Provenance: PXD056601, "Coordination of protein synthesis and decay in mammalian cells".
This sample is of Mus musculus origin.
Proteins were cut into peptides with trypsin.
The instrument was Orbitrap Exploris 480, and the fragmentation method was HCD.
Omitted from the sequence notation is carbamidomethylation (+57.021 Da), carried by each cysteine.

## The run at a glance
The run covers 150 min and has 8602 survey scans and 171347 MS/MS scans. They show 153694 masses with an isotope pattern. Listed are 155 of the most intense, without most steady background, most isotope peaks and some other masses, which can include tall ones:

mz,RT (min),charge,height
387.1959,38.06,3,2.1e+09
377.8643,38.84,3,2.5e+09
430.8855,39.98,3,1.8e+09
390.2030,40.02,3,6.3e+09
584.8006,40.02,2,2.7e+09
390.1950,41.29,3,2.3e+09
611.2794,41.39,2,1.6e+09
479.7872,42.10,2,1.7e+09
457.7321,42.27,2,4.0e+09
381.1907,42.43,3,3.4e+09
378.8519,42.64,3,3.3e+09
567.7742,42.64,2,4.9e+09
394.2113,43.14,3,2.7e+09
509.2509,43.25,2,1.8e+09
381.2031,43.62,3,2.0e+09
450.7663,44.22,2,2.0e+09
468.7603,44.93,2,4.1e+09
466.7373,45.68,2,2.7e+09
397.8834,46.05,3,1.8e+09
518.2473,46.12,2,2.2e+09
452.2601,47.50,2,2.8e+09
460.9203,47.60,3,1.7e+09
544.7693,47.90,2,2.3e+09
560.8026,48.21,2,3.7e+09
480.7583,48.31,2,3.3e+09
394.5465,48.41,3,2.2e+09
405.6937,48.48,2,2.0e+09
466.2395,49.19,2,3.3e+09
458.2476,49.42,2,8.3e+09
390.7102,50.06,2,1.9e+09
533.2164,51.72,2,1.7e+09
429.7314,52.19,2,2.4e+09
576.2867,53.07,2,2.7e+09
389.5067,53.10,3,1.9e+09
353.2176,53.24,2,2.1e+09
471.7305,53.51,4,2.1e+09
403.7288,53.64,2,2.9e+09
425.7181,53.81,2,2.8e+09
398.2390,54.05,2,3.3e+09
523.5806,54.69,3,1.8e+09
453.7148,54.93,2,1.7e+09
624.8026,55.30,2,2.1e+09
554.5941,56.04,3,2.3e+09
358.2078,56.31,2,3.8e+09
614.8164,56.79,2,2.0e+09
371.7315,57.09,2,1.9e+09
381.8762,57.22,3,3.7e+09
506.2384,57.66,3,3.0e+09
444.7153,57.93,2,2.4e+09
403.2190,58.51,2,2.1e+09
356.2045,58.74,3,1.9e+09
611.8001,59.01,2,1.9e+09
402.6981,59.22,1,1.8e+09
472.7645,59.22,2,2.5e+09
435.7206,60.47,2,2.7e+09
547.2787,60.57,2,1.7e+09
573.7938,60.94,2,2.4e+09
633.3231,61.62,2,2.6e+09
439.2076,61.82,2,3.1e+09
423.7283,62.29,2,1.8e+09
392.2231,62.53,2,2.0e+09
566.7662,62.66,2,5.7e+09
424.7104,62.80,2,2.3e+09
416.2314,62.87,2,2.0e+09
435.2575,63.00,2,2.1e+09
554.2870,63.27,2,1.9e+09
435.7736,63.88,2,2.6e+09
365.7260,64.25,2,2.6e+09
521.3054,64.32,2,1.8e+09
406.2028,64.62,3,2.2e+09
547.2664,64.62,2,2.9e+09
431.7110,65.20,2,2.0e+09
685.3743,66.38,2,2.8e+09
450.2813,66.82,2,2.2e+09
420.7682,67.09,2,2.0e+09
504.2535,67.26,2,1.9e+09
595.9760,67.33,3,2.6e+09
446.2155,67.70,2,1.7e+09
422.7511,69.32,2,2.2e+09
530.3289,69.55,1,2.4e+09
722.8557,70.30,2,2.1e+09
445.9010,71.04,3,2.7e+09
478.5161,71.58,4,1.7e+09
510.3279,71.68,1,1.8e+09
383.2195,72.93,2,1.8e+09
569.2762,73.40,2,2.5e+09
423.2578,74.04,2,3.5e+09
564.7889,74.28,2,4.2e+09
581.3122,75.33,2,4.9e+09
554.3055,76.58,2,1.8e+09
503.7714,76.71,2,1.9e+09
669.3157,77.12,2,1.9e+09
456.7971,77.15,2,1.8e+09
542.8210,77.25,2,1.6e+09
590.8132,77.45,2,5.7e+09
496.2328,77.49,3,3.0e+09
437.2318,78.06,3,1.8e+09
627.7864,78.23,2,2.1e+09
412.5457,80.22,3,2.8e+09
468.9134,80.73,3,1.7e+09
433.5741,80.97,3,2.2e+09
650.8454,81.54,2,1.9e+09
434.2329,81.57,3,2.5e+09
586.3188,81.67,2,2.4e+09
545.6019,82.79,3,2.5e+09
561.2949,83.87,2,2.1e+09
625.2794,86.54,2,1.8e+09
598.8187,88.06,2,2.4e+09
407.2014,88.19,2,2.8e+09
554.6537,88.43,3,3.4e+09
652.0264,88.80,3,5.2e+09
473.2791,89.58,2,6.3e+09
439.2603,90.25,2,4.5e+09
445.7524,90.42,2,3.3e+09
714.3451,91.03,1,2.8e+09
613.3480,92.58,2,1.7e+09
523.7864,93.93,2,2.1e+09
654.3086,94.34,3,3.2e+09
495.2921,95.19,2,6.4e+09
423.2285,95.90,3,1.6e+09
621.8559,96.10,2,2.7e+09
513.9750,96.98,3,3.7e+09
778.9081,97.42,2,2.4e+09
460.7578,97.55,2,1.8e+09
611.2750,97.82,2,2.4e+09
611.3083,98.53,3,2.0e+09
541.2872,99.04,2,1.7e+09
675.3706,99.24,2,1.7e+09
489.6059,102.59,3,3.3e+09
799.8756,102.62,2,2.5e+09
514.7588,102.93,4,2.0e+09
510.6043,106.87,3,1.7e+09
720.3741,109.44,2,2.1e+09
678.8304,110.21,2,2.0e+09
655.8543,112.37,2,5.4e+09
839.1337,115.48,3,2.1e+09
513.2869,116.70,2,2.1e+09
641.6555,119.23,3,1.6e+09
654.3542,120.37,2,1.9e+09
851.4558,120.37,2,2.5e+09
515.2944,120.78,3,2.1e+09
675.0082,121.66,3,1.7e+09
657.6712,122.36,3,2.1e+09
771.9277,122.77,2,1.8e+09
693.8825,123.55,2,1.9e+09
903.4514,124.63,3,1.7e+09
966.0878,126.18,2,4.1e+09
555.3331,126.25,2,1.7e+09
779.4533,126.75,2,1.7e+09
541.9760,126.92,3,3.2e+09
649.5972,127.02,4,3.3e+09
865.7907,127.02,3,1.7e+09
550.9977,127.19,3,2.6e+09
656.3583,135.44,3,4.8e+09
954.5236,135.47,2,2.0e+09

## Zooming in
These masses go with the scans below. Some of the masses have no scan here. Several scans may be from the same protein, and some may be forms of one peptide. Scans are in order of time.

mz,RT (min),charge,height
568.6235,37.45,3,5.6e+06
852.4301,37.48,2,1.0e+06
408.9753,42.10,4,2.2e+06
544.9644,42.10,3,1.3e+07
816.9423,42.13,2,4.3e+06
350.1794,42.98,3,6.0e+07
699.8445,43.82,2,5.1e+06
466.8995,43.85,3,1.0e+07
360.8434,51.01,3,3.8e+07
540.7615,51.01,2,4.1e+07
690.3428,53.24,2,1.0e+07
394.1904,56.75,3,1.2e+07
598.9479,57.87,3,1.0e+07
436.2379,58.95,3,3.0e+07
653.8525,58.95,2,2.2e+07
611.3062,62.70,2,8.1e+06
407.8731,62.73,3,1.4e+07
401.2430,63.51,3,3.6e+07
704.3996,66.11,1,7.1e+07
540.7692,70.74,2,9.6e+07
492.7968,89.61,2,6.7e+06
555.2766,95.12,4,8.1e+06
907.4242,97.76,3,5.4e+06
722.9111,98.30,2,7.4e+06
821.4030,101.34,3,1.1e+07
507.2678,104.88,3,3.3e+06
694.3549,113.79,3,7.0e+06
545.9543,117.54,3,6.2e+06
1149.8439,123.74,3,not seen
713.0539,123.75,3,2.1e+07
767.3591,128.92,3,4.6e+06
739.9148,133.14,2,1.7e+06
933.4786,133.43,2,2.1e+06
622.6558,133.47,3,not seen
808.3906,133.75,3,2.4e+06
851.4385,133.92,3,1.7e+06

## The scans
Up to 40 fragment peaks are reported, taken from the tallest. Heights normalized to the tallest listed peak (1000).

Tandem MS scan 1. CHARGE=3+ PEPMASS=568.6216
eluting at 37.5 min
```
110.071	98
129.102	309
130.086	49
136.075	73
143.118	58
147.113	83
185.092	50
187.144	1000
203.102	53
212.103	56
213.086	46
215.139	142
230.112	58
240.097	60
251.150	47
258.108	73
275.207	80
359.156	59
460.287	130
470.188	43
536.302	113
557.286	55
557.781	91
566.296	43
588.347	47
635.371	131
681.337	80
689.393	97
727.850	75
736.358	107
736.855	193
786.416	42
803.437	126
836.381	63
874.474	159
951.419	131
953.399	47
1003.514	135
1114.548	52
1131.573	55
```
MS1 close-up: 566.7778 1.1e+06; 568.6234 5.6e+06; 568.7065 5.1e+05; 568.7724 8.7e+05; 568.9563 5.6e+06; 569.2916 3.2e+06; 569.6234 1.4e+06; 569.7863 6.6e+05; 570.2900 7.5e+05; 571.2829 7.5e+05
Hits:
1. TLQTEQEANTQGQKK, probability 99%
Protein: A-kinase anchor protein 9 (Akap9, Q70FJ1)
Explained peaks: 187.144 a2; 129.102 y1-18; 736.855 y13-17^2+; 874.474 y8; 215.139 b2; 1003.514 y9; 460.287 y4; 803.437 y7; 736.358 y13-18^2+; 689.393 y6; 557.781 y10-17^2+; 147.113 y1; 275.207 y2; 681.337 y12^2+; 258.108 int. EQ; 240.097 int. EQ-18; 359.156 int. QTE; 230.112 int. QT; 212.103 int. QT-18; 557.286 y10-18^2+; 1131.573 y10; 1114.548 y10-17; 130.086 y1-17; 588.347 y5; 566.296 y10^2+; 786.416 y7-17

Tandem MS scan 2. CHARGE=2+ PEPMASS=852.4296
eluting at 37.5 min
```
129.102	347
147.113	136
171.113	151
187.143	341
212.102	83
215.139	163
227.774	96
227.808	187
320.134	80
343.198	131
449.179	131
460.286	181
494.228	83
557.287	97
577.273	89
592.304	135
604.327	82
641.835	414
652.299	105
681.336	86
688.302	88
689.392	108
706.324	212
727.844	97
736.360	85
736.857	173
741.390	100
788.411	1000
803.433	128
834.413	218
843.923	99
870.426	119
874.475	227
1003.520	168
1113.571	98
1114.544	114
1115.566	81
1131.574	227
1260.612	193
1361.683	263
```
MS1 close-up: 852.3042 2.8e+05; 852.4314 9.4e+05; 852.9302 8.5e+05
Same neutral mass as scan 1, at another charge and at about the same time. Recurring here: that scan's y1, y4, y6, y7, y8, y9, y10 and y12^2+.
Hits:
1. TLQTEQEANTQGQKK, probability 99%
Protein: A-kinase anchor protein 9 (Akap9, Q70FJ1)
Explained peaks: 129.102 y1-18; 187.143 a2; 874.475 y8; 1131.574 y10; 1260.612 y11; 460.286 y4; 736.857 y13-17^2+; 1003.520 y9; 215.139 b2; 147.113 y1; 343.198 b3; 803.433 y7; 1114.544 y10-17; 689.392 y6; 843.923 precursor-17^2+; 1113.571 y10-18; 557.287 y10-18^2+; 681.336 y12^2+; 736.360 y13-18^2+

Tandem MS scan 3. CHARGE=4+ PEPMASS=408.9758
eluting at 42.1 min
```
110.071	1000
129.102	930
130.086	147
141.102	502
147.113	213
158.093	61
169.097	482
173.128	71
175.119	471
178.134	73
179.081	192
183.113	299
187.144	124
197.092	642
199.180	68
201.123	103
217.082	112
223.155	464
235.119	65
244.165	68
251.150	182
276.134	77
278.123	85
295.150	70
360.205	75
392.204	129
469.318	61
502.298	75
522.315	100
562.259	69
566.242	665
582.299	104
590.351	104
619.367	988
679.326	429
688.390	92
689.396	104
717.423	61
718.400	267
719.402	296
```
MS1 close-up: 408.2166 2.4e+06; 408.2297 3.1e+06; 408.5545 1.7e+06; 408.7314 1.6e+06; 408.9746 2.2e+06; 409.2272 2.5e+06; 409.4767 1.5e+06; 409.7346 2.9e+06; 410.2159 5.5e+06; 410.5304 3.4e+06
Hits:
1. EVLKSEETSKNQIK, probability 90%
Protein: Ubiquitin-conjugating enzyme E2 K (Ube2k, P61087)
Explained peaks: 129.102 y1-18; 147.113 y1; 130.086 y1-17; 582.299 y10^2+; 201.123 a2; 502.298 y4; 717.423 y6

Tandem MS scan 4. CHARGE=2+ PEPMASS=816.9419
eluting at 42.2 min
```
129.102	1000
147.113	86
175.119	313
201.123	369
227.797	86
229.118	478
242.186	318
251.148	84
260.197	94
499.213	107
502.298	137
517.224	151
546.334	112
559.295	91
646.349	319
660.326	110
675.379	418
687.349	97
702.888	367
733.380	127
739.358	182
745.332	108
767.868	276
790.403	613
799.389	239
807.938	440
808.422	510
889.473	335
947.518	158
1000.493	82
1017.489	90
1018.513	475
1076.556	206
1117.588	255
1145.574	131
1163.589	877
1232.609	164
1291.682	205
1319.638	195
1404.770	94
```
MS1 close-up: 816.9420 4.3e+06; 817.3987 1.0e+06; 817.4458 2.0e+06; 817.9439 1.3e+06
Hits:
1. EVLKSEETSKNQIK, probability 99%
Protein: Ubiquitin-conjugating enzyme E2 K (Ube2k, P61087)
Explained peaks: 129.102 y1-18; 1163.589 y10; 229.118 b2; 807.938 precursor-18^2+; 201.123 a2; 702.888 y12^2+; 646.349 y11^2+; 242.186 y2-18; 1076.556 y9; 1291.682 y11; 947.518 y8; 502.298 y4; 1145.574 y10-18; 687.349 b12^2+; 260.197 y2; 1404.770 y12; 147.113 y1

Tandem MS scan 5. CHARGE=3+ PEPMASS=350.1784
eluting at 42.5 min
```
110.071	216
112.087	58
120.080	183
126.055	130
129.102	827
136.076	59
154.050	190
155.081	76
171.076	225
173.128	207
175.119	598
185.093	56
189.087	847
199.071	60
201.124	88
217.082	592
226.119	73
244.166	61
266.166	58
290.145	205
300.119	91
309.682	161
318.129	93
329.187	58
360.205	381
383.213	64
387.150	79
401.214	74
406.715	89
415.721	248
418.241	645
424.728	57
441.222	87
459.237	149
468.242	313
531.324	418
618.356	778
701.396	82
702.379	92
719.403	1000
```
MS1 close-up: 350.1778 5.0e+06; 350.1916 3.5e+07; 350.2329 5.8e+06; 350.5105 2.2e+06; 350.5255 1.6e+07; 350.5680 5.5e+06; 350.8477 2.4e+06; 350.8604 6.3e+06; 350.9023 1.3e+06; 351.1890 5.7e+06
Hits:
1. HLDLEHER, probability 35%
2. KLCRNSDR, probability 5%
Different peptides fit this precursor.
Protein: Myb/SANT-like DNA-binding domain-containing protein 4 (Msantd4, Q91YU3), if the peptide is right
Explained peaks (best match): 175.119 y1; 110.071 imm. H; 441.222 y3; 112.087 imm. R-17
Further peaks fit a co-eluting peptide: LSETSIKDR (3+, m/z 350.19): 201.124 b2; 290.145 y2; 418.241 y3; 531.324 y4; 618.356 y5; 719.403 y6

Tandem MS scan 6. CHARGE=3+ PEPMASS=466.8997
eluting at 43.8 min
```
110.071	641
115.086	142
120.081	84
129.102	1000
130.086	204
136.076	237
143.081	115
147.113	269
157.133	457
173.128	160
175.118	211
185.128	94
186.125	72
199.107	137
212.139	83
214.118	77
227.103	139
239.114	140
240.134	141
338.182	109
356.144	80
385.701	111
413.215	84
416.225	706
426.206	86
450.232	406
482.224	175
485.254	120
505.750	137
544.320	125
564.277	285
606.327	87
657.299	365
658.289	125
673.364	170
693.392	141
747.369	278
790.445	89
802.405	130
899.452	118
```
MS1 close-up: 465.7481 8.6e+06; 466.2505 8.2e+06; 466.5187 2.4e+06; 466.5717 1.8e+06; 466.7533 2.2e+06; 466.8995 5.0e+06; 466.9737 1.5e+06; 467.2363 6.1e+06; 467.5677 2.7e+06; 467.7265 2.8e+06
Hits:
1. QELEPEEKPGSR, probability 99%
Protein: A-kinase anchor protein 9 (Akap9, Q70FJ1)
Explained peaks: 416.225 y4; 450.232 y8^2+; 175.118 y1; 482.224 b4-18; 673.364 y6; 505.750 y9-18^2+; 802.405 y7; 544.320 y5; 899.452 y8; 356.144 int. EPE

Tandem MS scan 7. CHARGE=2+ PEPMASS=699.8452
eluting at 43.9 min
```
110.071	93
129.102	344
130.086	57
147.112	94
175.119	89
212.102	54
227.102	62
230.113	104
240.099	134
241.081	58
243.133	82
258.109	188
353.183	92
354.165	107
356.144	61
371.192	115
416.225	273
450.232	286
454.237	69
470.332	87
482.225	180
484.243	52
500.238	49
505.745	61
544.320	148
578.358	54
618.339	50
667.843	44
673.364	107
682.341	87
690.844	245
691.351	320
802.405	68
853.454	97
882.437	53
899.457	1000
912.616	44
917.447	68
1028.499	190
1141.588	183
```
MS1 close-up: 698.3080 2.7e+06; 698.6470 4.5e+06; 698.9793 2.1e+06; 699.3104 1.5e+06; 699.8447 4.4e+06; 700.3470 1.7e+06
Same neutral mass as scan 6, at another charge and at about the same time. Recurring here: scan 6's y1, y4, y5, y6, y7, y8 and y8^2+.
Hits:
1. QELEPEEKPGSR, probability 99%
Protein: A-kinase anchor protein 9 (Akap9, Q70FJ1)
Explained peaks: 899.457 y8; 691.351 precursor-18^2+ iso1; 450.232 y8^2+; 416.225 y4; 690.844 precursor-18^2+; 1028.499 y9; 258.109 b2; 1141.588 y10; 482.225 b4-18; 544.320 y5; 240.099 b2-18; 371.192 b3; 673.364 y6; 354.165 b3-17; 230.113 a2; 353.183 b3-18; 175.119 y1; 243.133 int. EL; 802.405 y7; 227.102 int. EP; 356.144 int. EPE; 505.745 y9-18^2+; 241.081 b2-17; 882.437 y8-17; 484.243 int. PEEK; 500.238 b4

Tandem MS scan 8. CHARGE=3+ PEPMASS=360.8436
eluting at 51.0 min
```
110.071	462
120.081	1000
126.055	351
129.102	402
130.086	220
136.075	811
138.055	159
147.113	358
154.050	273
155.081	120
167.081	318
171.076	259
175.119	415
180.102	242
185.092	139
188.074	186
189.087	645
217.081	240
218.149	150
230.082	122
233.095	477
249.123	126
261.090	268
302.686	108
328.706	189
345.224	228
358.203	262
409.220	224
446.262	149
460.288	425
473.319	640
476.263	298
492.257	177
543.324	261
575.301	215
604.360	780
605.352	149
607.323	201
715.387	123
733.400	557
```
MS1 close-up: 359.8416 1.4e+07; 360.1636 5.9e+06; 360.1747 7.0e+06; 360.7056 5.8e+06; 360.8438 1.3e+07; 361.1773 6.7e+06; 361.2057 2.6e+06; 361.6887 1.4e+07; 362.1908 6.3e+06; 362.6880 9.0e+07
Hits:
1. SEMEMGLRK, probability 99%
Protein: Hexokinase-1 (Hk1, P17710)
Explained peaks: 604.360 y5; 189.087 a2; 473.319 y4; 733.400 y6; 129.102 y1-18; 147.113 y1; 358.203 y6-18^2+; 217.081 b2; 130.086 y1-17; 715.387 y6-18; 302.686 y5^2+

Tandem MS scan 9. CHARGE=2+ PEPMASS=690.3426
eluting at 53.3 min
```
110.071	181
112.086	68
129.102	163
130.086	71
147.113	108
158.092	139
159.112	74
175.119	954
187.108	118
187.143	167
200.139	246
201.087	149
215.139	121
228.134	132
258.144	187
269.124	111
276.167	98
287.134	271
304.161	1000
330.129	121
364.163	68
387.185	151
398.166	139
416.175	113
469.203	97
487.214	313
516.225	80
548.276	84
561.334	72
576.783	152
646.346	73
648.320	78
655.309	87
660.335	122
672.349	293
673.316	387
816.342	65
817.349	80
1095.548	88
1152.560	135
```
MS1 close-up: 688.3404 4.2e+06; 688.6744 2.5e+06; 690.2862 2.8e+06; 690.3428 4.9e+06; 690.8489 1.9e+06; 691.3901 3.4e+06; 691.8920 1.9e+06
Hits:
1. NLGPDTDHAALQK, probability 90%
Protein: A-kinase anchor protein 9 (Akap9, Q70FJ1)
Explained peaks: 200.139 a2; 258.144 y2-17; 110.071 imm. H; 129.102 y1-18; 576.783 y11^2+; 1152.560 y11; 228.134 b2; 147.113 y1; 1095.548 y10; 548.276 y10^2+; 130.086 y1-17

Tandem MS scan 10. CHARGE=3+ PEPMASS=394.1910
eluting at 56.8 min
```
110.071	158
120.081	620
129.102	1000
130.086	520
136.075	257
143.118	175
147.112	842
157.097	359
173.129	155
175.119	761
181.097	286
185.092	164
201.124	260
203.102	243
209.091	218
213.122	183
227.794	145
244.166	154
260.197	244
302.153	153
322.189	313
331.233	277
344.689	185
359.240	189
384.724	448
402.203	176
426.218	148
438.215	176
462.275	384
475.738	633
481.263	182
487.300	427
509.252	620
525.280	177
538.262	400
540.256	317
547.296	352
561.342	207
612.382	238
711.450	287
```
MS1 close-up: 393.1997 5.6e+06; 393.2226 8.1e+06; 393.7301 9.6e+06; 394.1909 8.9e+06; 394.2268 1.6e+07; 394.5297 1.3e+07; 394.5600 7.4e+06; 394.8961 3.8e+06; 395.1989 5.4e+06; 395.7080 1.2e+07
Hits:
1. TEFDRELDR, probability 99%
Protein: Hexokinase-1 (Hk1, P17710)
Explained peaks: 175.119 y1; 475.738 y7^2+; 120.081 imm. F; 540.256 y8^2+; 203.102 a2; 344.689 y5^2+; 402.203 y6^2+

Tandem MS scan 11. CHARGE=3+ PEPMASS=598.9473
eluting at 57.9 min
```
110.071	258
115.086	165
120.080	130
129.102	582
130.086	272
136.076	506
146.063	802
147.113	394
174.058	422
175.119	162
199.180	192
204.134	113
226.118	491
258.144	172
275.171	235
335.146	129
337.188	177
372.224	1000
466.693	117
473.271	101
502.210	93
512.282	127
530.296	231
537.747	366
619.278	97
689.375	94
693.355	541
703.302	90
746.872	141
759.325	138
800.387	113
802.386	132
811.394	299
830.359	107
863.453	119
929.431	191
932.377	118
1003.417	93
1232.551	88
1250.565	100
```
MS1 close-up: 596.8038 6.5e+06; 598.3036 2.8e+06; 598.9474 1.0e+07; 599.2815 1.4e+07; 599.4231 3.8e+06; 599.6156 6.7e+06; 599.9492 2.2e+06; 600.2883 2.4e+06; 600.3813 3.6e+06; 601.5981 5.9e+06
Hits:
1. (ac)-MEDDRKDAVYGTPQK, probability 99%
Protein: Isoform 2 of Choline transporter-like protein 2 (Slc44a2, Q8BY89-2) (or a close relative)
Explained peaks: 372.224 y3; 146.063 a1; 129.102 y1-18; 693.355 y6; 136.076 imm. Y; 226.118 int. PQ; 174.058 b1; 147.113 y1; 811.394 y14^2+; 130.086 y1-17; 275.171 y2; 530.296 y5; 258.144 y2-17; 746.872 y13^2+; 802.386 y14-18^2+; 512.282 y5-18; 863.453 y8; 932.377 b7; 466.693 b7^2+; 473.271 y4; 502.210 b8^2+; 1003.417 b8; 703.302 b12-18^2+

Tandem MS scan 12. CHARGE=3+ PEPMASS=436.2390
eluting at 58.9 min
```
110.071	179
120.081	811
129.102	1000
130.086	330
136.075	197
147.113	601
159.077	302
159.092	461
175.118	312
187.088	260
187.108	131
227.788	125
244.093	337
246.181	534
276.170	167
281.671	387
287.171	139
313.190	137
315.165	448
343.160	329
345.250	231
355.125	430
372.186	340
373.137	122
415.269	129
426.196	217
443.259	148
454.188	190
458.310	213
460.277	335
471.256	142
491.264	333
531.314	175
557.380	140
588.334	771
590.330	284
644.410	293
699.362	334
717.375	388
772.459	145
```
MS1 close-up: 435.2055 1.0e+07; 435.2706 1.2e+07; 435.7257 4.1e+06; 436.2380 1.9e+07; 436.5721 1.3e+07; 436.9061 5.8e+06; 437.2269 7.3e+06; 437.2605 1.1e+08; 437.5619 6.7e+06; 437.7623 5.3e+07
Hits:
1. FKASGVEGADVVK, probability 99%
Protein: Hexokinase-1 (Hk1, P17710)
Explained peaks: 129.102 y1-18; 120.081 imm. F; 588.334 y6; 147.113 y1; 246.181 y2; 315.165 int. ASGV; 717.375 y7; 244.093 int. GAD; 460.277 y4; 699.362 y7-18; 491.264 b5; 130.086 y1-17; 343.160 int. GVEG; 159.077 int. AS; 590.330 b6; 345.250 y3; 531.314 y5; 276.170 b2; 287.171 int. KAS; 373.137 int. EGAD

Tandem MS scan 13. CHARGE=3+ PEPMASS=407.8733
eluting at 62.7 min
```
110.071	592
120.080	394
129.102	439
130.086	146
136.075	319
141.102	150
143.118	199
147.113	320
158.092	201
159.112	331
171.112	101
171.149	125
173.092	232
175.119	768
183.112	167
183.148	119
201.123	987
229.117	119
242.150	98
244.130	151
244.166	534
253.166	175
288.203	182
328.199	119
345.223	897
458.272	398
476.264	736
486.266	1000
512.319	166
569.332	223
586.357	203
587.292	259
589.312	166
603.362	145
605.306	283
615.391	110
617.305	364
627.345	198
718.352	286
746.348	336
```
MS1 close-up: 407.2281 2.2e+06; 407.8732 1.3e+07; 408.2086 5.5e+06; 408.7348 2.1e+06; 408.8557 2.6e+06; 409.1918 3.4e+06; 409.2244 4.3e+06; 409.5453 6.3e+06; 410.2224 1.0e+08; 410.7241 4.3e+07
Hits:
1. LRSEMEMGLR, probability 99%
Protein: Hexokinase-1 (Hk1, P17710)
Explained peaks: 486.266 b4; 345.223 y3; 175.119 y1; 476.264 y4; 458.272 a4; 617.305 b5; 746.348 b6; 718.352 a6; 605.306 y5; 587.292 y5-18; 158.092 y1-17; 143.118 int. GL-28; 288.203 y2; 253.166 b2-17; 589.312 a5; 328.199 y3-17; 171.112 int. GL

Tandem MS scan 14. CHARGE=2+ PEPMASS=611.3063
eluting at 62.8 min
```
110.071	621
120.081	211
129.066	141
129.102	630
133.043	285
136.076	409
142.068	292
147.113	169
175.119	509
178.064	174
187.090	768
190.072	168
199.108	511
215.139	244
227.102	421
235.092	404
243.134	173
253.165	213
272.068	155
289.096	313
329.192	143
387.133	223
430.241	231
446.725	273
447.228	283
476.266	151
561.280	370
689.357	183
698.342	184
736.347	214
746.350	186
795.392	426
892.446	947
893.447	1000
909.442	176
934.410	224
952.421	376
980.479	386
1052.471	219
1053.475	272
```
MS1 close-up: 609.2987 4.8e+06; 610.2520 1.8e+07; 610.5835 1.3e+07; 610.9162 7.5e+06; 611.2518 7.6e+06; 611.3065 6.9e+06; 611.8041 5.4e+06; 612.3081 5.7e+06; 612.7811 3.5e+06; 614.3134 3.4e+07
Same neutral mass as scan 13, in a different charge state and at about the same time. Shared peaks include that scan's b6, y1 and y4.
Hits:
1. LRSEMEMGLR, probability 90%
Protein: Hexokinase-1 (Hk1, P17710)
Explained peaks: 175.119 y1; 952.421 y8; 934.410 b8; 736.347 y6; 253.165 b2-17; 746.350 b6; 476.266 y4
Further peaks fit a co-eluting peptide: MMPECQCPPHMTGPR (3+, m/z 610.25): 329.192 y3; 430.241 y4; 561.280 y5; 698.342 y6; 795.392 y7; 892.446 y8; 1052.471 y9

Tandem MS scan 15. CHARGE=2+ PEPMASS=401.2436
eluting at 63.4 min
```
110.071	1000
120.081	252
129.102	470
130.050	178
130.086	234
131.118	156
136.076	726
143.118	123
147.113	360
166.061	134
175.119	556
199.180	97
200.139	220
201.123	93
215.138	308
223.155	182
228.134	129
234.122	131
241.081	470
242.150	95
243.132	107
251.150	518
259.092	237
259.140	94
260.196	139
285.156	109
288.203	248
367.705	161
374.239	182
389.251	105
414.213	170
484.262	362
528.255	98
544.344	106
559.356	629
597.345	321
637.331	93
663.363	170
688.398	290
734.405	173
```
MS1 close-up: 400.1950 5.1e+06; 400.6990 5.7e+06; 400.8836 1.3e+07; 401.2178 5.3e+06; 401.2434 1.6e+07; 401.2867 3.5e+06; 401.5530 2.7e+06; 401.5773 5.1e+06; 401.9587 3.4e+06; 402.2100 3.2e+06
Hits: none found

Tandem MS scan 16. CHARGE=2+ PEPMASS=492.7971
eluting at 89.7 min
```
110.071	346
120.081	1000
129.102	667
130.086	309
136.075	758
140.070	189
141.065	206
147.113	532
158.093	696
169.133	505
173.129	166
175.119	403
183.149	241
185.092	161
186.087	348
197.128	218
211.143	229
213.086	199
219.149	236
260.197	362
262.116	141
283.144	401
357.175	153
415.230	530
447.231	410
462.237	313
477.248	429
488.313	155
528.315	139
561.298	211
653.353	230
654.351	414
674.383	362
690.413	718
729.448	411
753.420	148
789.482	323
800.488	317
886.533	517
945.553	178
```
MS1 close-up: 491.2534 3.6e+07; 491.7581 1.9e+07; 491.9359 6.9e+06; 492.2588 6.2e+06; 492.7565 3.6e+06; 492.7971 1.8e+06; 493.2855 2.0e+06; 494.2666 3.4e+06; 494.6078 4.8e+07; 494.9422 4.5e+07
Hits:
1. FVPLLPGNK, probability 90%
Protein: DNA-dependent protein kinase catalytic subunit (Prkdc, P97313)
Explained peaks: 120.081 imm. F; 129.102 y1-18; 147.113 y1; 415.230 y4; 130.086 y1-17; 219.149 a2; 528.315 y5

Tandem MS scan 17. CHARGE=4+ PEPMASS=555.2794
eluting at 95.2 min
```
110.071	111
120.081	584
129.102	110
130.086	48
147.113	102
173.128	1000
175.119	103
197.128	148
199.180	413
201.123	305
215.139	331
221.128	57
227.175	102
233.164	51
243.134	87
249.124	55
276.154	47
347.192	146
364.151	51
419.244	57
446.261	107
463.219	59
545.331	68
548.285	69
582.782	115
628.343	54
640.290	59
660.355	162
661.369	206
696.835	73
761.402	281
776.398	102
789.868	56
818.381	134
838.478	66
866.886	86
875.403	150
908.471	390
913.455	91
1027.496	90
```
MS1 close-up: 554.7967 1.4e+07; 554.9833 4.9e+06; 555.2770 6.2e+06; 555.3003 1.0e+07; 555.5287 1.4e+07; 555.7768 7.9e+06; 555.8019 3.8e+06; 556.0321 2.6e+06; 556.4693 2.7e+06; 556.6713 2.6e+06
Hits:
1. LIEINGGELDHNHDLEMIR, probability 99%
Protein: A-kinase anchor protein 9 (Akap9, Q70FJ1)
Explained peaks: 199.180 a2; 661.369 y5; 875.403 y15^2+; 818.381 y14^2+; 582.782 y9^2+; 110.071 imm. H; 175.119 y1; 776.398 y6; 227.175 b2; 913.455 y7; 1027.496 y8; 866.886 y15-17^2+; 696.835 y11^2+; 548.285 y4; 640.290 y10^2+; 419.244 y3; 789.868 y13^2+

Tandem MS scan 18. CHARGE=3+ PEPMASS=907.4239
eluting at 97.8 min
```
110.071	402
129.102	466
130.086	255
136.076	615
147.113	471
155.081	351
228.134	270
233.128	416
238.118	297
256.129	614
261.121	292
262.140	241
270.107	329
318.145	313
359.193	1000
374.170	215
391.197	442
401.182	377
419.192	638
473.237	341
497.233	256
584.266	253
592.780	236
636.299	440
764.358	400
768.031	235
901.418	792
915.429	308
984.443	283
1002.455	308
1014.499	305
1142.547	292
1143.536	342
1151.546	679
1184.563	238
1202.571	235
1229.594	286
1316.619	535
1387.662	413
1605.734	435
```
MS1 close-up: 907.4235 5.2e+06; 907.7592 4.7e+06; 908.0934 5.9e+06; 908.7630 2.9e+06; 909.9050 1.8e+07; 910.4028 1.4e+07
Hits:
1. YPGTPGDLNSISMASSQLHQYNPDK, probability 98%
Protein: A-kinase anchor protein 9 (Akap9, Q70FJ1)
Explained peaks: 359.193 y3; 901.418 y7; 1151.546 y21^2+; 419.192 b4; 136.076 imm. Y; 256.129 int. PGT; 1316.619 y11; 147.113 y1; 129.102 y1-18; 391.197 a4; 636.299 y5; 1605.734 y14; 233.128 a2; 1387.662 y12; 110.071 imm. H; 764.358 y6; 401.182 b4-18; 155.081 int. PG; 473.237 y4; 270.107 int. PGD; 318.145 b3; 915.429 b9; 1002.455 b10; 1014.499 y8; 238.118 int. PGT-18; 261.121 b2; 1229.594 y10; 984.443 b10-18; 228.134 int. LN; 497.233 int. PGDLN; 130.086 y1-17; 584.266 int. PGDLNS; 262.140 y2; 1184.563 b12-18; 1202.571 b12; 374.170 y6-17^2+

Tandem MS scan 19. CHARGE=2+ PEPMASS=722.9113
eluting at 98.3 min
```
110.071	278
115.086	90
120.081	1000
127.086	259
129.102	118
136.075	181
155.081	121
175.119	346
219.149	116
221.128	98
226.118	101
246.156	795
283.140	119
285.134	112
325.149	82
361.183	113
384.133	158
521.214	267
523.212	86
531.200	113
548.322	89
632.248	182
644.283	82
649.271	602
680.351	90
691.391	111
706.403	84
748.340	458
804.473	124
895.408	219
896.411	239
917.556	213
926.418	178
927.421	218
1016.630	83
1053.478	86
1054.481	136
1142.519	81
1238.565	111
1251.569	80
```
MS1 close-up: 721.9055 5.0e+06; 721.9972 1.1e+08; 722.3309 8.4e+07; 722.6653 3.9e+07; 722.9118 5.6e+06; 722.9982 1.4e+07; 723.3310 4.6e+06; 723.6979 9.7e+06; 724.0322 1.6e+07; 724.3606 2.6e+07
Hits:
1. IDEAVLITWTKR, probability 90%
Protein: Hexokinase-1 (Hk1, P17710)
Explained peaks: 175.119 y1; 917.556 y7; 804.473 y6; 691.391 y5; 1016.630 y8
Further peaks fit a co-eluting peptide: GPQLFHMDPSGTFVQCDAR (3+, m/z 721.66): 155.081 b2; 246.156 y2; 283.140 b3; 361.183 y3; 521.214 y4; 649.271 y5; 680.351 b6; 748.340 y6; 895.408 y7; 926.418 b8; 1053.478 y9

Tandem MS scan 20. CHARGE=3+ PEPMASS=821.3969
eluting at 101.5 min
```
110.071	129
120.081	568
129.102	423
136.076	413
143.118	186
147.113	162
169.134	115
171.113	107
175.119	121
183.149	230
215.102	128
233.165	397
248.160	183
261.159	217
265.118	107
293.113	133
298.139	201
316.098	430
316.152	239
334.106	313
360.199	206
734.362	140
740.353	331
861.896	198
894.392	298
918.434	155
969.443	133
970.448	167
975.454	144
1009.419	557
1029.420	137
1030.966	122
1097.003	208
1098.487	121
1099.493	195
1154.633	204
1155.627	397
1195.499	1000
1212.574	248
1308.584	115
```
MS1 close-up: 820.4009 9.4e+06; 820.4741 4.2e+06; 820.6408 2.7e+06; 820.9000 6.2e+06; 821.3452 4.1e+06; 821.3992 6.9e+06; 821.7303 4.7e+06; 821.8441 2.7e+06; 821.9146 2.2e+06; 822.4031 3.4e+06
Hits:
1. GLVDQNLNEPATWNFTDDRTR, probability 90%
Protein: A-kinase anchor protein 9 (Akap9, Q70FJ1)
Explained peaks: 120.081 imm. F; 740.353 y12^2+; 1097.003 y18^2+; 298.139 int. EPA; 861.896 y14^2+; 143.118 a2; 918.434 y15^2+; 975.454 y16^2+; 1030.966 y17-17^2+; 175.119 y1; 171.113 b2
Further peaks fit a co-eluting peptide: DSMIWDCTCIGAGR (2+, m/z 821.34): 334.106 b3; 360.199 y4; 734.362 y7; 894.392 y8; 1009.419 y9; 1195.499 y10; 1308.584 y11

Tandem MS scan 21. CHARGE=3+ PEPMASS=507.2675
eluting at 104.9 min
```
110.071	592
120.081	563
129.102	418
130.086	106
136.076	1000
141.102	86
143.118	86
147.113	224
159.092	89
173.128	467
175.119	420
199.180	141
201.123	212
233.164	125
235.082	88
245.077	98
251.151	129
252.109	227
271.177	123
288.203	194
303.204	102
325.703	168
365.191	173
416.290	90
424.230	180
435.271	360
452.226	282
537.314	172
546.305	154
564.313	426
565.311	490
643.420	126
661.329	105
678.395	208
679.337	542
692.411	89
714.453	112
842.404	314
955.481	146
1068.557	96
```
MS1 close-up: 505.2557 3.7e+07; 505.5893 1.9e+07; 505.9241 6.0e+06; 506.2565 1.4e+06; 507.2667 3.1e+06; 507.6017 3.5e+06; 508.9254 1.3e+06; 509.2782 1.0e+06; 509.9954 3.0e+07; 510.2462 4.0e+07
Hits:
1. SLNHLLYDEFIR, probability 99%
Protein: DNA-dependent protein kinase catalytic subunit (Prkdc, P97313)
Explained peaks: 136.076 imm. Y; 110.071 imm. H; 120.081 imm. F; 679.337 y5; 565.311 b5; 173.128 a2; 564.313 y4; 175.119 y1; 435.271 y3; 842.404 y6; 452.226 b4; 252.109 int. NH; 201.123 b2; 678.395 b6; 288.203 y2; 424.230 a4; 365.191 int. LNH; 537.314 a5; 546.305 y4-18; 955.481 y7; 251.151 int. HL; 271.177 y2-17; 661.329 y5-18; 245.077 int. DE

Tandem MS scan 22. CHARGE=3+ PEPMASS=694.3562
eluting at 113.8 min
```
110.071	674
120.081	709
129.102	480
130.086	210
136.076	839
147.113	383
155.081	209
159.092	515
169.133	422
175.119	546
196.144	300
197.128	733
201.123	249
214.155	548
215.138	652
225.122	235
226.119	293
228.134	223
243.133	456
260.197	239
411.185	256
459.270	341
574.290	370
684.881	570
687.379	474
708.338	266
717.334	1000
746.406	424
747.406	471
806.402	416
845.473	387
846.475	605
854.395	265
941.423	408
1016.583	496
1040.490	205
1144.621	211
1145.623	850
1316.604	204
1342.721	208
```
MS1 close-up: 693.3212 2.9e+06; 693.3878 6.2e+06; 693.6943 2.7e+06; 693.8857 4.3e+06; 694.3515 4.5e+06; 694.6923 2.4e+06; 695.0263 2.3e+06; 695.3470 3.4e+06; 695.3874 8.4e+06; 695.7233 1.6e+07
Hits:
1. ELLNPVVEFVSHPSPTCR, probability 99%
Protein: DNA-dependent protein kinase catalytic subunit (Prkdc, P97313)
Explained peaks: 717.334 y6; 120.081 imm. F; 110.071 imm. H; 215.138 a2; 175.119 y1; 243.133 b2; 806.402 y14^2+; 941.423 y8; 708.338 y12^2+; 854.395 y7; 225.122 b2-18; 1040.490 y9; 1316.604 y11

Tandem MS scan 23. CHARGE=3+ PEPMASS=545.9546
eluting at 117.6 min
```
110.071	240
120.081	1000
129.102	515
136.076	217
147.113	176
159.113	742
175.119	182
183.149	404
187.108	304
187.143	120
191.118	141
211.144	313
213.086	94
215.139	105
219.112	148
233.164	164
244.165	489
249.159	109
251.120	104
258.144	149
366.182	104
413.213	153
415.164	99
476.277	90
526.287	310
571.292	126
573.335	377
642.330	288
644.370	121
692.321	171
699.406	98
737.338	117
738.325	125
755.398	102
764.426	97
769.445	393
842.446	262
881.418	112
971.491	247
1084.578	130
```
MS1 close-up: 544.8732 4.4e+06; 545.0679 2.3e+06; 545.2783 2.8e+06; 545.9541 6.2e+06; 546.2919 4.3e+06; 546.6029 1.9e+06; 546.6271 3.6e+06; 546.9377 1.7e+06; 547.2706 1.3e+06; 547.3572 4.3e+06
Hits:
1. SVAFFLESIATHSAR, probability 99%
Protein: DNA-dependent protein kinase catalytic subunit (Prkdc, P97313)
Explained peaks: 120.081 imm. F; 159.113 a2; 187.108 b2; 642.330 y6; 842.446 y8; 971.491 y9; 110.071 imm. H; 175.119 y1; 413.213 y8-17^2+; 258.144 b3; 219.112 int. AF; 191.118 int. AF-28; 1084.578 y10; 571.292 y5; 366.182 int. AFF

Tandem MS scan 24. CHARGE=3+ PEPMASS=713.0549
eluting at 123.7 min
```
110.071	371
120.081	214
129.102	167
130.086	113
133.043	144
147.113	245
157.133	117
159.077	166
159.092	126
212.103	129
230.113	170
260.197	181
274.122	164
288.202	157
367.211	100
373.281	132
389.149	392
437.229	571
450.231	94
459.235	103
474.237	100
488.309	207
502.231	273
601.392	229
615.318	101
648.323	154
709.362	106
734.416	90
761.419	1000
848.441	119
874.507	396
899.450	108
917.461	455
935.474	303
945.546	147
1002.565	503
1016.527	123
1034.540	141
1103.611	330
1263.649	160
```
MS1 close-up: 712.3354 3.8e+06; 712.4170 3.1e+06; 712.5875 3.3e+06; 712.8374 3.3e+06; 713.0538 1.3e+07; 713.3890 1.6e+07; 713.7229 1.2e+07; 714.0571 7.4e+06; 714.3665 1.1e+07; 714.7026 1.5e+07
Hits:
1. IWHPNISSVTGAICLDILK, probability 99%
Protein: Ubiquitin-conjugating enzyme E2 K (Ube2k, P61087)
Explained peaks: 437.229 b3; 1002.565 y9; 917.461 b8-18; 874.507 y7; 389.149 int. CLD; 110.071 imm. H; 1103.611 y10; 935.474 b8; 502.231 int. ICLD; 147.113 y1; 601.392 y5; 488.309 y4; 260.197 y2; 230.113 int. TGA; 129.102 y1-18; 159.077 int. TG; 274.122 int. IC; 1263.649 b12; 648.323 b5; 945.546 y8; 133.043 imm. C(cam); 1034.540 b9; 373.281 y3; 212.103 int. PN; 159.092 imm. W; 1016.527 b9-18; 848.441 b7; 130.086 y1-17; 459.235 b8-18^2+

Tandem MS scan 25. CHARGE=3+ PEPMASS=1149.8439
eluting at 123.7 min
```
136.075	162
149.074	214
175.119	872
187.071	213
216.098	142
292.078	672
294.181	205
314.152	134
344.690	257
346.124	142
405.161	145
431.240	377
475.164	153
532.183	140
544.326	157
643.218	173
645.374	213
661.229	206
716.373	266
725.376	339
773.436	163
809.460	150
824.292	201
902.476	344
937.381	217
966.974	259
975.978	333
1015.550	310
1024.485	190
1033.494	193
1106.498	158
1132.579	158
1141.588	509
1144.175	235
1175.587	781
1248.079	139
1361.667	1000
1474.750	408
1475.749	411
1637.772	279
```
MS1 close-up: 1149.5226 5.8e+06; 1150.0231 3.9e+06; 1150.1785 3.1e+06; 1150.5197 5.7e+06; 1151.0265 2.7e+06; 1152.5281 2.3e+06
Hits:
1. MCINTEWGAFGDDGSLEDIRTEFDRELDR, probability 90%
Protein: Hexokinase-1 (Hk1, P17710)
Explained peaks: 175.119 y1; 292.078 b2; 725.376 y11^2+; 975.978 y16^2+; 716.373 y11-18^2+; 966.974 y16-18^2+; 344.690 y5^2+; 1144.175 precursor-17^3+; 1033.494 y17^2+; 1024.485 y17-18^2+; 405.161 b3; 1248.079 y22-18^2+
Further peaks fit a co-eluting peptide: GETDEEYLWCIEQTLHFK (2+, m/z 1149.52): 187.071 b2; 294.181 y2; 431.240 y3; 544.326 y4; 645.374 y5; 661.229 b6; 824.292 b7; 902.476 y7; 937.381 b8; 1015.550 y8; 1175.587 y9; 1361.667 y10; 1474.750 y11

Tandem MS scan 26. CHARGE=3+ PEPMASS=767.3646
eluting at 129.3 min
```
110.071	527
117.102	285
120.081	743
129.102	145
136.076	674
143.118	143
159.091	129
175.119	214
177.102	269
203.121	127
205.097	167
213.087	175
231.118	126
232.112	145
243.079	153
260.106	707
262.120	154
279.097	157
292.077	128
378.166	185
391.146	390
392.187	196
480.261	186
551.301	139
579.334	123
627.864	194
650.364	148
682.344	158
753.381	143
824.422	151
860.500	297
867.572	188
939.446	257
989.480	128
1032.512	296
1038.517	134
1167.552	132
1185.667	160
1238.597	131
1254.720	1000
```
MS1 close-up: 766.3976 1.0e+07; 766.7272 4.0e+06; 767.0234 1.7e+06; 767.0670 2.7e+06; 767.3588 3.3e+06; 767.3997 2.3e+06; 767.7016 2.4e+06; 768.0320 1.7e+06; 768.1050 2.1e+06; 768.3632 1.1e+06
Hits:
1. YPDVVTDPMHIWDDIITNR, probability 60%
Protein: DNA-dependent protein kinase catalytic subunit (Prkdc, P97313), if the peptide is right
Explained peaks: 136.076 imm. Y; 110.071 imm. H; 1032.512 y8; 175.119 y1; 159.091 imm. W

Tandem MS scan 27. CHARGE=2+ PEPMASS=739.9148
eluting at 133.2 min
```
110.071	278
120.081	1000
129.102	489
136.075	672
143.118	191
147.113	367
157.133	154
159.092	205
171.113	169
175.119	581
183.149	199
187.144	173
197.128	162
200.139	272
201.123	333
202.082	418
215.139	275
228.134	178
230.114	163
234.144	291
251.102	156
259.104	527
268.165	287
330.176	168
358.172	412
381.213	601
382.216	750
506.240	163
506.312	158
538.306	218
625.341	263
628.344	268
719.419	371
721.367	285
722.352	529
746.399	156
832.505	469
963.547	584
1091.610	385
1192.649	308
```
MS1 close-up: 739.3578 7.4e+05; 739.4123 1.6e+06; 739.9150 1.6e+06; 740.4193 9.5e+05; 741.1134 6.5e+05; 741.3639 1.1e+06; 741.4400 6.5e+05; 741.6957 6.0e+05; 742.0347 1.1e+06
Hits:
1. ATLTQMLNVIFAR isolated at M+1, probability 90%
Explained peaks: 120.081 imm. F; 963.547 y8; 175.119 y1; 832.505 y7; 1091.610 y9; 719.419 y6; 1192.649 y10; 268.165 b3-18; 506.312 y4

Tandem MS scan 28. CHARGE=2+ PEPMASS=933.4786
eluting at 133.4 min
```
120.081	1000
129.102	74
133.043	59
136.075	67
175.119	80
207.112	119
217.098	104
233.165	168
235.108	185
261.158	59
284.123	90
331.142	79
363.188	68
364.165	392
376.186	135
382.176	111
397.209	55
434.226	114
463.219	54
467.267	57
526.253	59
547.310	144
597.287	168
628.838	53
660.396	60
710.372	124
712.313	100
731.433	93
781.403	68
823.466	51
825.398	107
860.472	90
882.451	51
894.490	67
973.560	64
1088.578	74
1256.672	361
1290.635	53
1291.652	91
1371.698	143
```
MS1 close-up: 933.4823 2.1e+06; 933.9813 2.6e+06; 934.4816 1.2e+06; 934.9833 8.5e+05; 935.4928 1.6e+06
Hits:
1. FSFIDPADIEAIIASEK, probability 99%
Protein: A-kinase anchor protein 9 (Akap9, Q70FJ1)
Explained peaks: 120.081 imm. F; 364.165 b3-18; 1256.672 y12; 235.108 b2; 597.287 int. PADIEA; 233.165 int. FI-28; 547.310 y5; 1371.698 y13; 376.186 int. FID; 207.112 a2; 434.226 y4; 382.176 b3; 217.098 b2-18; 731.433 y7; 284.123 int. DPA; 860.472 y8; 129.102 y1-18; 1088.578 y10; 363.188 y3; 973.560 y9; 660.396 y6; 526.253 int. PADIE; 261.158 int. FI; 397.209 int. IDPA; 463.219 int. SFID; 628.838 y12^2+

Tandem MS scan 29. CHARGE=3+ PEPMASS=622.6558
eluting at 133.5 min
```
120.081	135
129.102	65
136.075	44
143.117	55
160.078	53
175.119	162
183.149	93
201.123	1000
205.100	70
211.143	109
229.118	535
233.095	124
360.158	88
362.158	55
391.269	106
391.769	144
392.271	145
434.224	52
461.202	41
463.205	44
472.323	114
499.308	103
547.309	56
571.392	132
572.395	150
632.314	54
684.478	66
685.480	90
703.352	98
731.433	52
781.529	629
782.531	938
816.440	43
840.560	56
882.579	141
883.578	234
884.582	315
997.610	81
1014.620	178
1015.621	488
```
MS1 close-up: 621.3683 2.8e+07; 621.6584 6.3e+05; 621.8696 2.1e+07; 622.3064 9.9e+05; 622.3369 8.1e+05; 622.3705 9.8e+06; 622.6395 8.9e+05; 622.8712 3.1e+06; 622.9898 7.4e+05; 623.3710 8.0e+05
The same neutral mass as scan 28, at another charge and at about the same time. The peaks in common include that scan's y4, y5 and y7.
Hits:
1. FSFIDPADIEAIIASEK, probability 90%
Protein: A-kinase anchor protein 9 (Akap9, Q70FJ1)
Explained peaks: 120.081 imm. F; 129.102 y1-18; 547.309 y5; 731.433 y7; 434.224 y4; 816.440 y15^2+

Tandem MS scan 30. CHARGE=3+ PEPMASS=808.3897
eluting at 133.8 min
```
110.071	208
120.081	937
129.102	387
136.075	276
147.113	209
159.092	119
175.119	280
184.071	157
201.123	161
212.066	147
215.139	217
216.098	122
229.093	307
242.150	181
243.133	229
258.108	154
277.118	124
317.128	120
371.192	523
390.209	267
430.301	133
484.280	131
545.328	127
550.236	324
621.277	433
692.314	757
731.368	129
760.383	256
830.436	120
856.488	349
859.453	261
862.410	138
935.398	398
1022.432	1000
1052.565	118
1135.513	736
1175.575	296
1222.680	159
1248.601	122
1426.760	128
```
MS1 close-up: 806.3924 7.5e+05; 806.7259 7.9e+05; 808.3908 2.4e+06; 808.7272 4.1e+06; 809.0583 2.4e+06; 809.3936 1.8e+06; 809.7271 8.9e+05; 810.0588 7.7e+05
Hits:
1. IEQIFEVMNAILSQDAACSQR, probability 99%
Protein: DNA-dependent protein kinase catalytic subunit (Prkdc, P97313)
Explained peaks: 1022.432 y9; 120.081 imm. F; 692.314 y6; 1135.513 y10; 371.192 b3; 621.277 y5; 935.398 y8; 550.236 y4; 1175.575 b10; 175.119 y1; 390.209 y3; 859.453 b7; 760.383 b6; 243.133 b2; 215.139 a2; 242.150 int. QI; 201.123 int. LS; 258.108 int. EQ; 484.280 b4; 277.118 int. FE; 216.098 int. SQ; 1248.601 y11; 317.128 int. MNA
Further peaks fit a co-eluting peptide: NNFSDTGNFGFGIQEHIDLGIK (3+, m/z 808.39): 147.113 y1; 229.093 b2; 430.301 y4; 545.328 y5; 1052.565 y9; 1222.680 y11; 1426.760 y13

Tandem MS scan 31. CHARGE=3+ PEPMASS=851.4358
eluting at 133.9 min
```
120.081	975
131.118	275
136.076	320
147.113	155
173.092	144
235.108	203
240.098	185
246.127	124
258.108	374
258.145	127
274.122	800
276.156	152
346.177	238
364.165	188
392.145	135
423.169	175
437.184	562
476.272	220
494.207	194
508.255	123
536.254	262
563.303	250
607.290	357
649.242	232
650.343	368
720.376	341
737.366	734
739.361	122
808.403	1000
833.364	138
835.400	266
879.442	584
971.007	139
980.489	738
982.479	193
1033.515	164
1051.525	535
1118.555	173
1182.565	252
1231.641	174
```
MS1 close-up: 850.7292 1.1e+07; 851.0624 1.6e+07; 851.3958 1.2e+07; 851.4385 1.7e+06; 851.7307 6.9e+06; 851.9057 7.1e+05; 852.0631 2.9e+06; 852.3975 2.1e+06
Hits:
1. FSFIDPADIEAIIASEKEVWNR isolated at M+2, probability 60%
Protein: A-kinase anchor protein 9 (Akap9, Q70FJ1), if the peptide is right
Explained peaks: 120.081 imm. F; 980.489 b18-17^2+; 235.108 b2; 364.165 b3-18; 1231.641 y10; 1118.555 y9; 971.007 y17^2+

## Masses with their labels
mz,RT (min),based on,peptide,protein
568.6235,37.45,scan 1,TLQTEQEANTQGQKK,Akap9
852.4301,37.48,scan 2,TLQTEQEANTQGQKK,Akap9
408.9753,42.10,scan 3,EVLKSEETSKNQIK,Ube2k
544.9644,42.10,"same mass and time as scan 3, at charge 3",EVLKSEETSKNQIK,Ube2k
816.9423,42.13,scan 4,EVLKSEETSKNQIK,Ube2k
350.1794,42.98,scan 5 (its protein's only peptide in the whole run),HLDLEHER (only a guess),"Msantd4, if the peptide is right (rests on one peptide)"
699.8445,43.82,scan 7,QELEPEEKPGSR,Akap9
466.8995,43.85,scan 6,QELEPEEKPGSR,Akap9
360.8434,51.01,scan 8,SEMEMGLRK,Hk1
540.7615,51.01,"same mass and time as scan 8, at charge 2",SEMEMGLRK,Hk1
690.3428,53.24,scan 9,NLGPDTDHAALQK,Akap9
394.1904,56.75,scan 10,TEFDRELDR,Hk1
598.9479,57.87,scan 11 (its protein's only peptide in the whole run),(ac)-MEDDRKDAVYGTPQK,Slc44a2 (or a close relative) (rests on one peptide)
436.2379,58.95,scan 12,FKASGVEGADVVK,Hk1
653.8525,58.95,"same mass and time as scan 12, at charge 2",FKASGVEGADVVK,Hk1
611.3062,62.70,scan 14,LRSEMEMGLR,Hk1
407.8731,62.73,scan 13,LRSEMEMGLR,Hk1
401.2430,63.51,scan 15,unassigned,-
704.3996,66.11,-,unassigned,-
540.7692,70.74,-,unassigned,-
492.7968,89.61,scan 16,FVPLLPGNK,Prkdc
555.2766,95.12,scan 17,LIEINGGELDHNHDLEMIR,Akap9
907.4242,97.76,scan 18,YPGTPGDLNSISMASSQLHQYNPDK,Akap9
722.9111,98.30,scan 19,IDEAVLITWTKR,Hk1
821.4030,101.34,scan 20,GLVDQNLNEPATWNFTDDRTR,Akap9
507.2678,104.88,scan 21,SLNHLLYDEFIR,Prkdc
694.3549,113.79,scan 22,ELLNPVVEFVSHPSPTCR,Prkdc
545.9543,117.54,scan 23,SVAFFLESIATHSAR,Prkdc
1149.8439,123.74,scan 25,MCINTEWGAFGDDGSLEDIRTEFDRELDR,Hk1
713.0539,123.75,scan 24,IWHPNISSVTGAICLDILK,Ube2k
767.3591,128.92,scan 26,YPDVVTDPMHIWDDIITNR (uncertain),"Prkdc, if the peptide is right"
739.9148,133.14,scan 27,ATLTQMLNVIFAR isolated at M+1,-
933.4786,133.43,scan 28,FSFIDPADIEAIIASEK,Akap9
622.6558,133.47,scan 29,FSFIDPADIEAIIASEK,Akap9
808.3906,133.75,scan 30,IEQIFEVMNAILSQDAACSQR,Prkdc
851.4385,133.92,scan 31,FSFIDPADIEAIIASEKEVWNR isolated at M+2 (uncertain),"Akap9, if the peptide is right"

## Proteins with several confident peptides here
- Scans 1, 2, 6, 7, 9, 17, 18, 20, 28 and 29: 7 peptides of A-kinase anchor protein 9 (Akap9, Q70FJ1). These scans cover residues 3281-3295, 3337-3369, 3388-3406, 3526-3542, 3578-3590 and 3740-3764 of its 3797 residues. Scan 31 may belong here too.
- Scans 3, 4 and 24: 2 peptides of Ubiquitin-conjugating enzyme E2 K (Ube2k, P61087). These scans cover residues 15-28 and 79-97 of its 200 residues.
- Scans 8, 10, 12, 13, 14, 19 and 25: 6 peptides of Hexokinase-1 (Hk1, P17710). These scans cover residues 219-243, 311-339 and 547-557 of its 974 residues.
- Scans 16, 21, 22, 23 and 30: 5 peptides of DNA-dependent protein kinase catalytic subunit (Prkdc, P97313). These scans cover residues 559-570, 1191-1199, 1292-1306, 2449-2466 and 3764-3784 of its 4128 residues. Scan 26 may belong here too.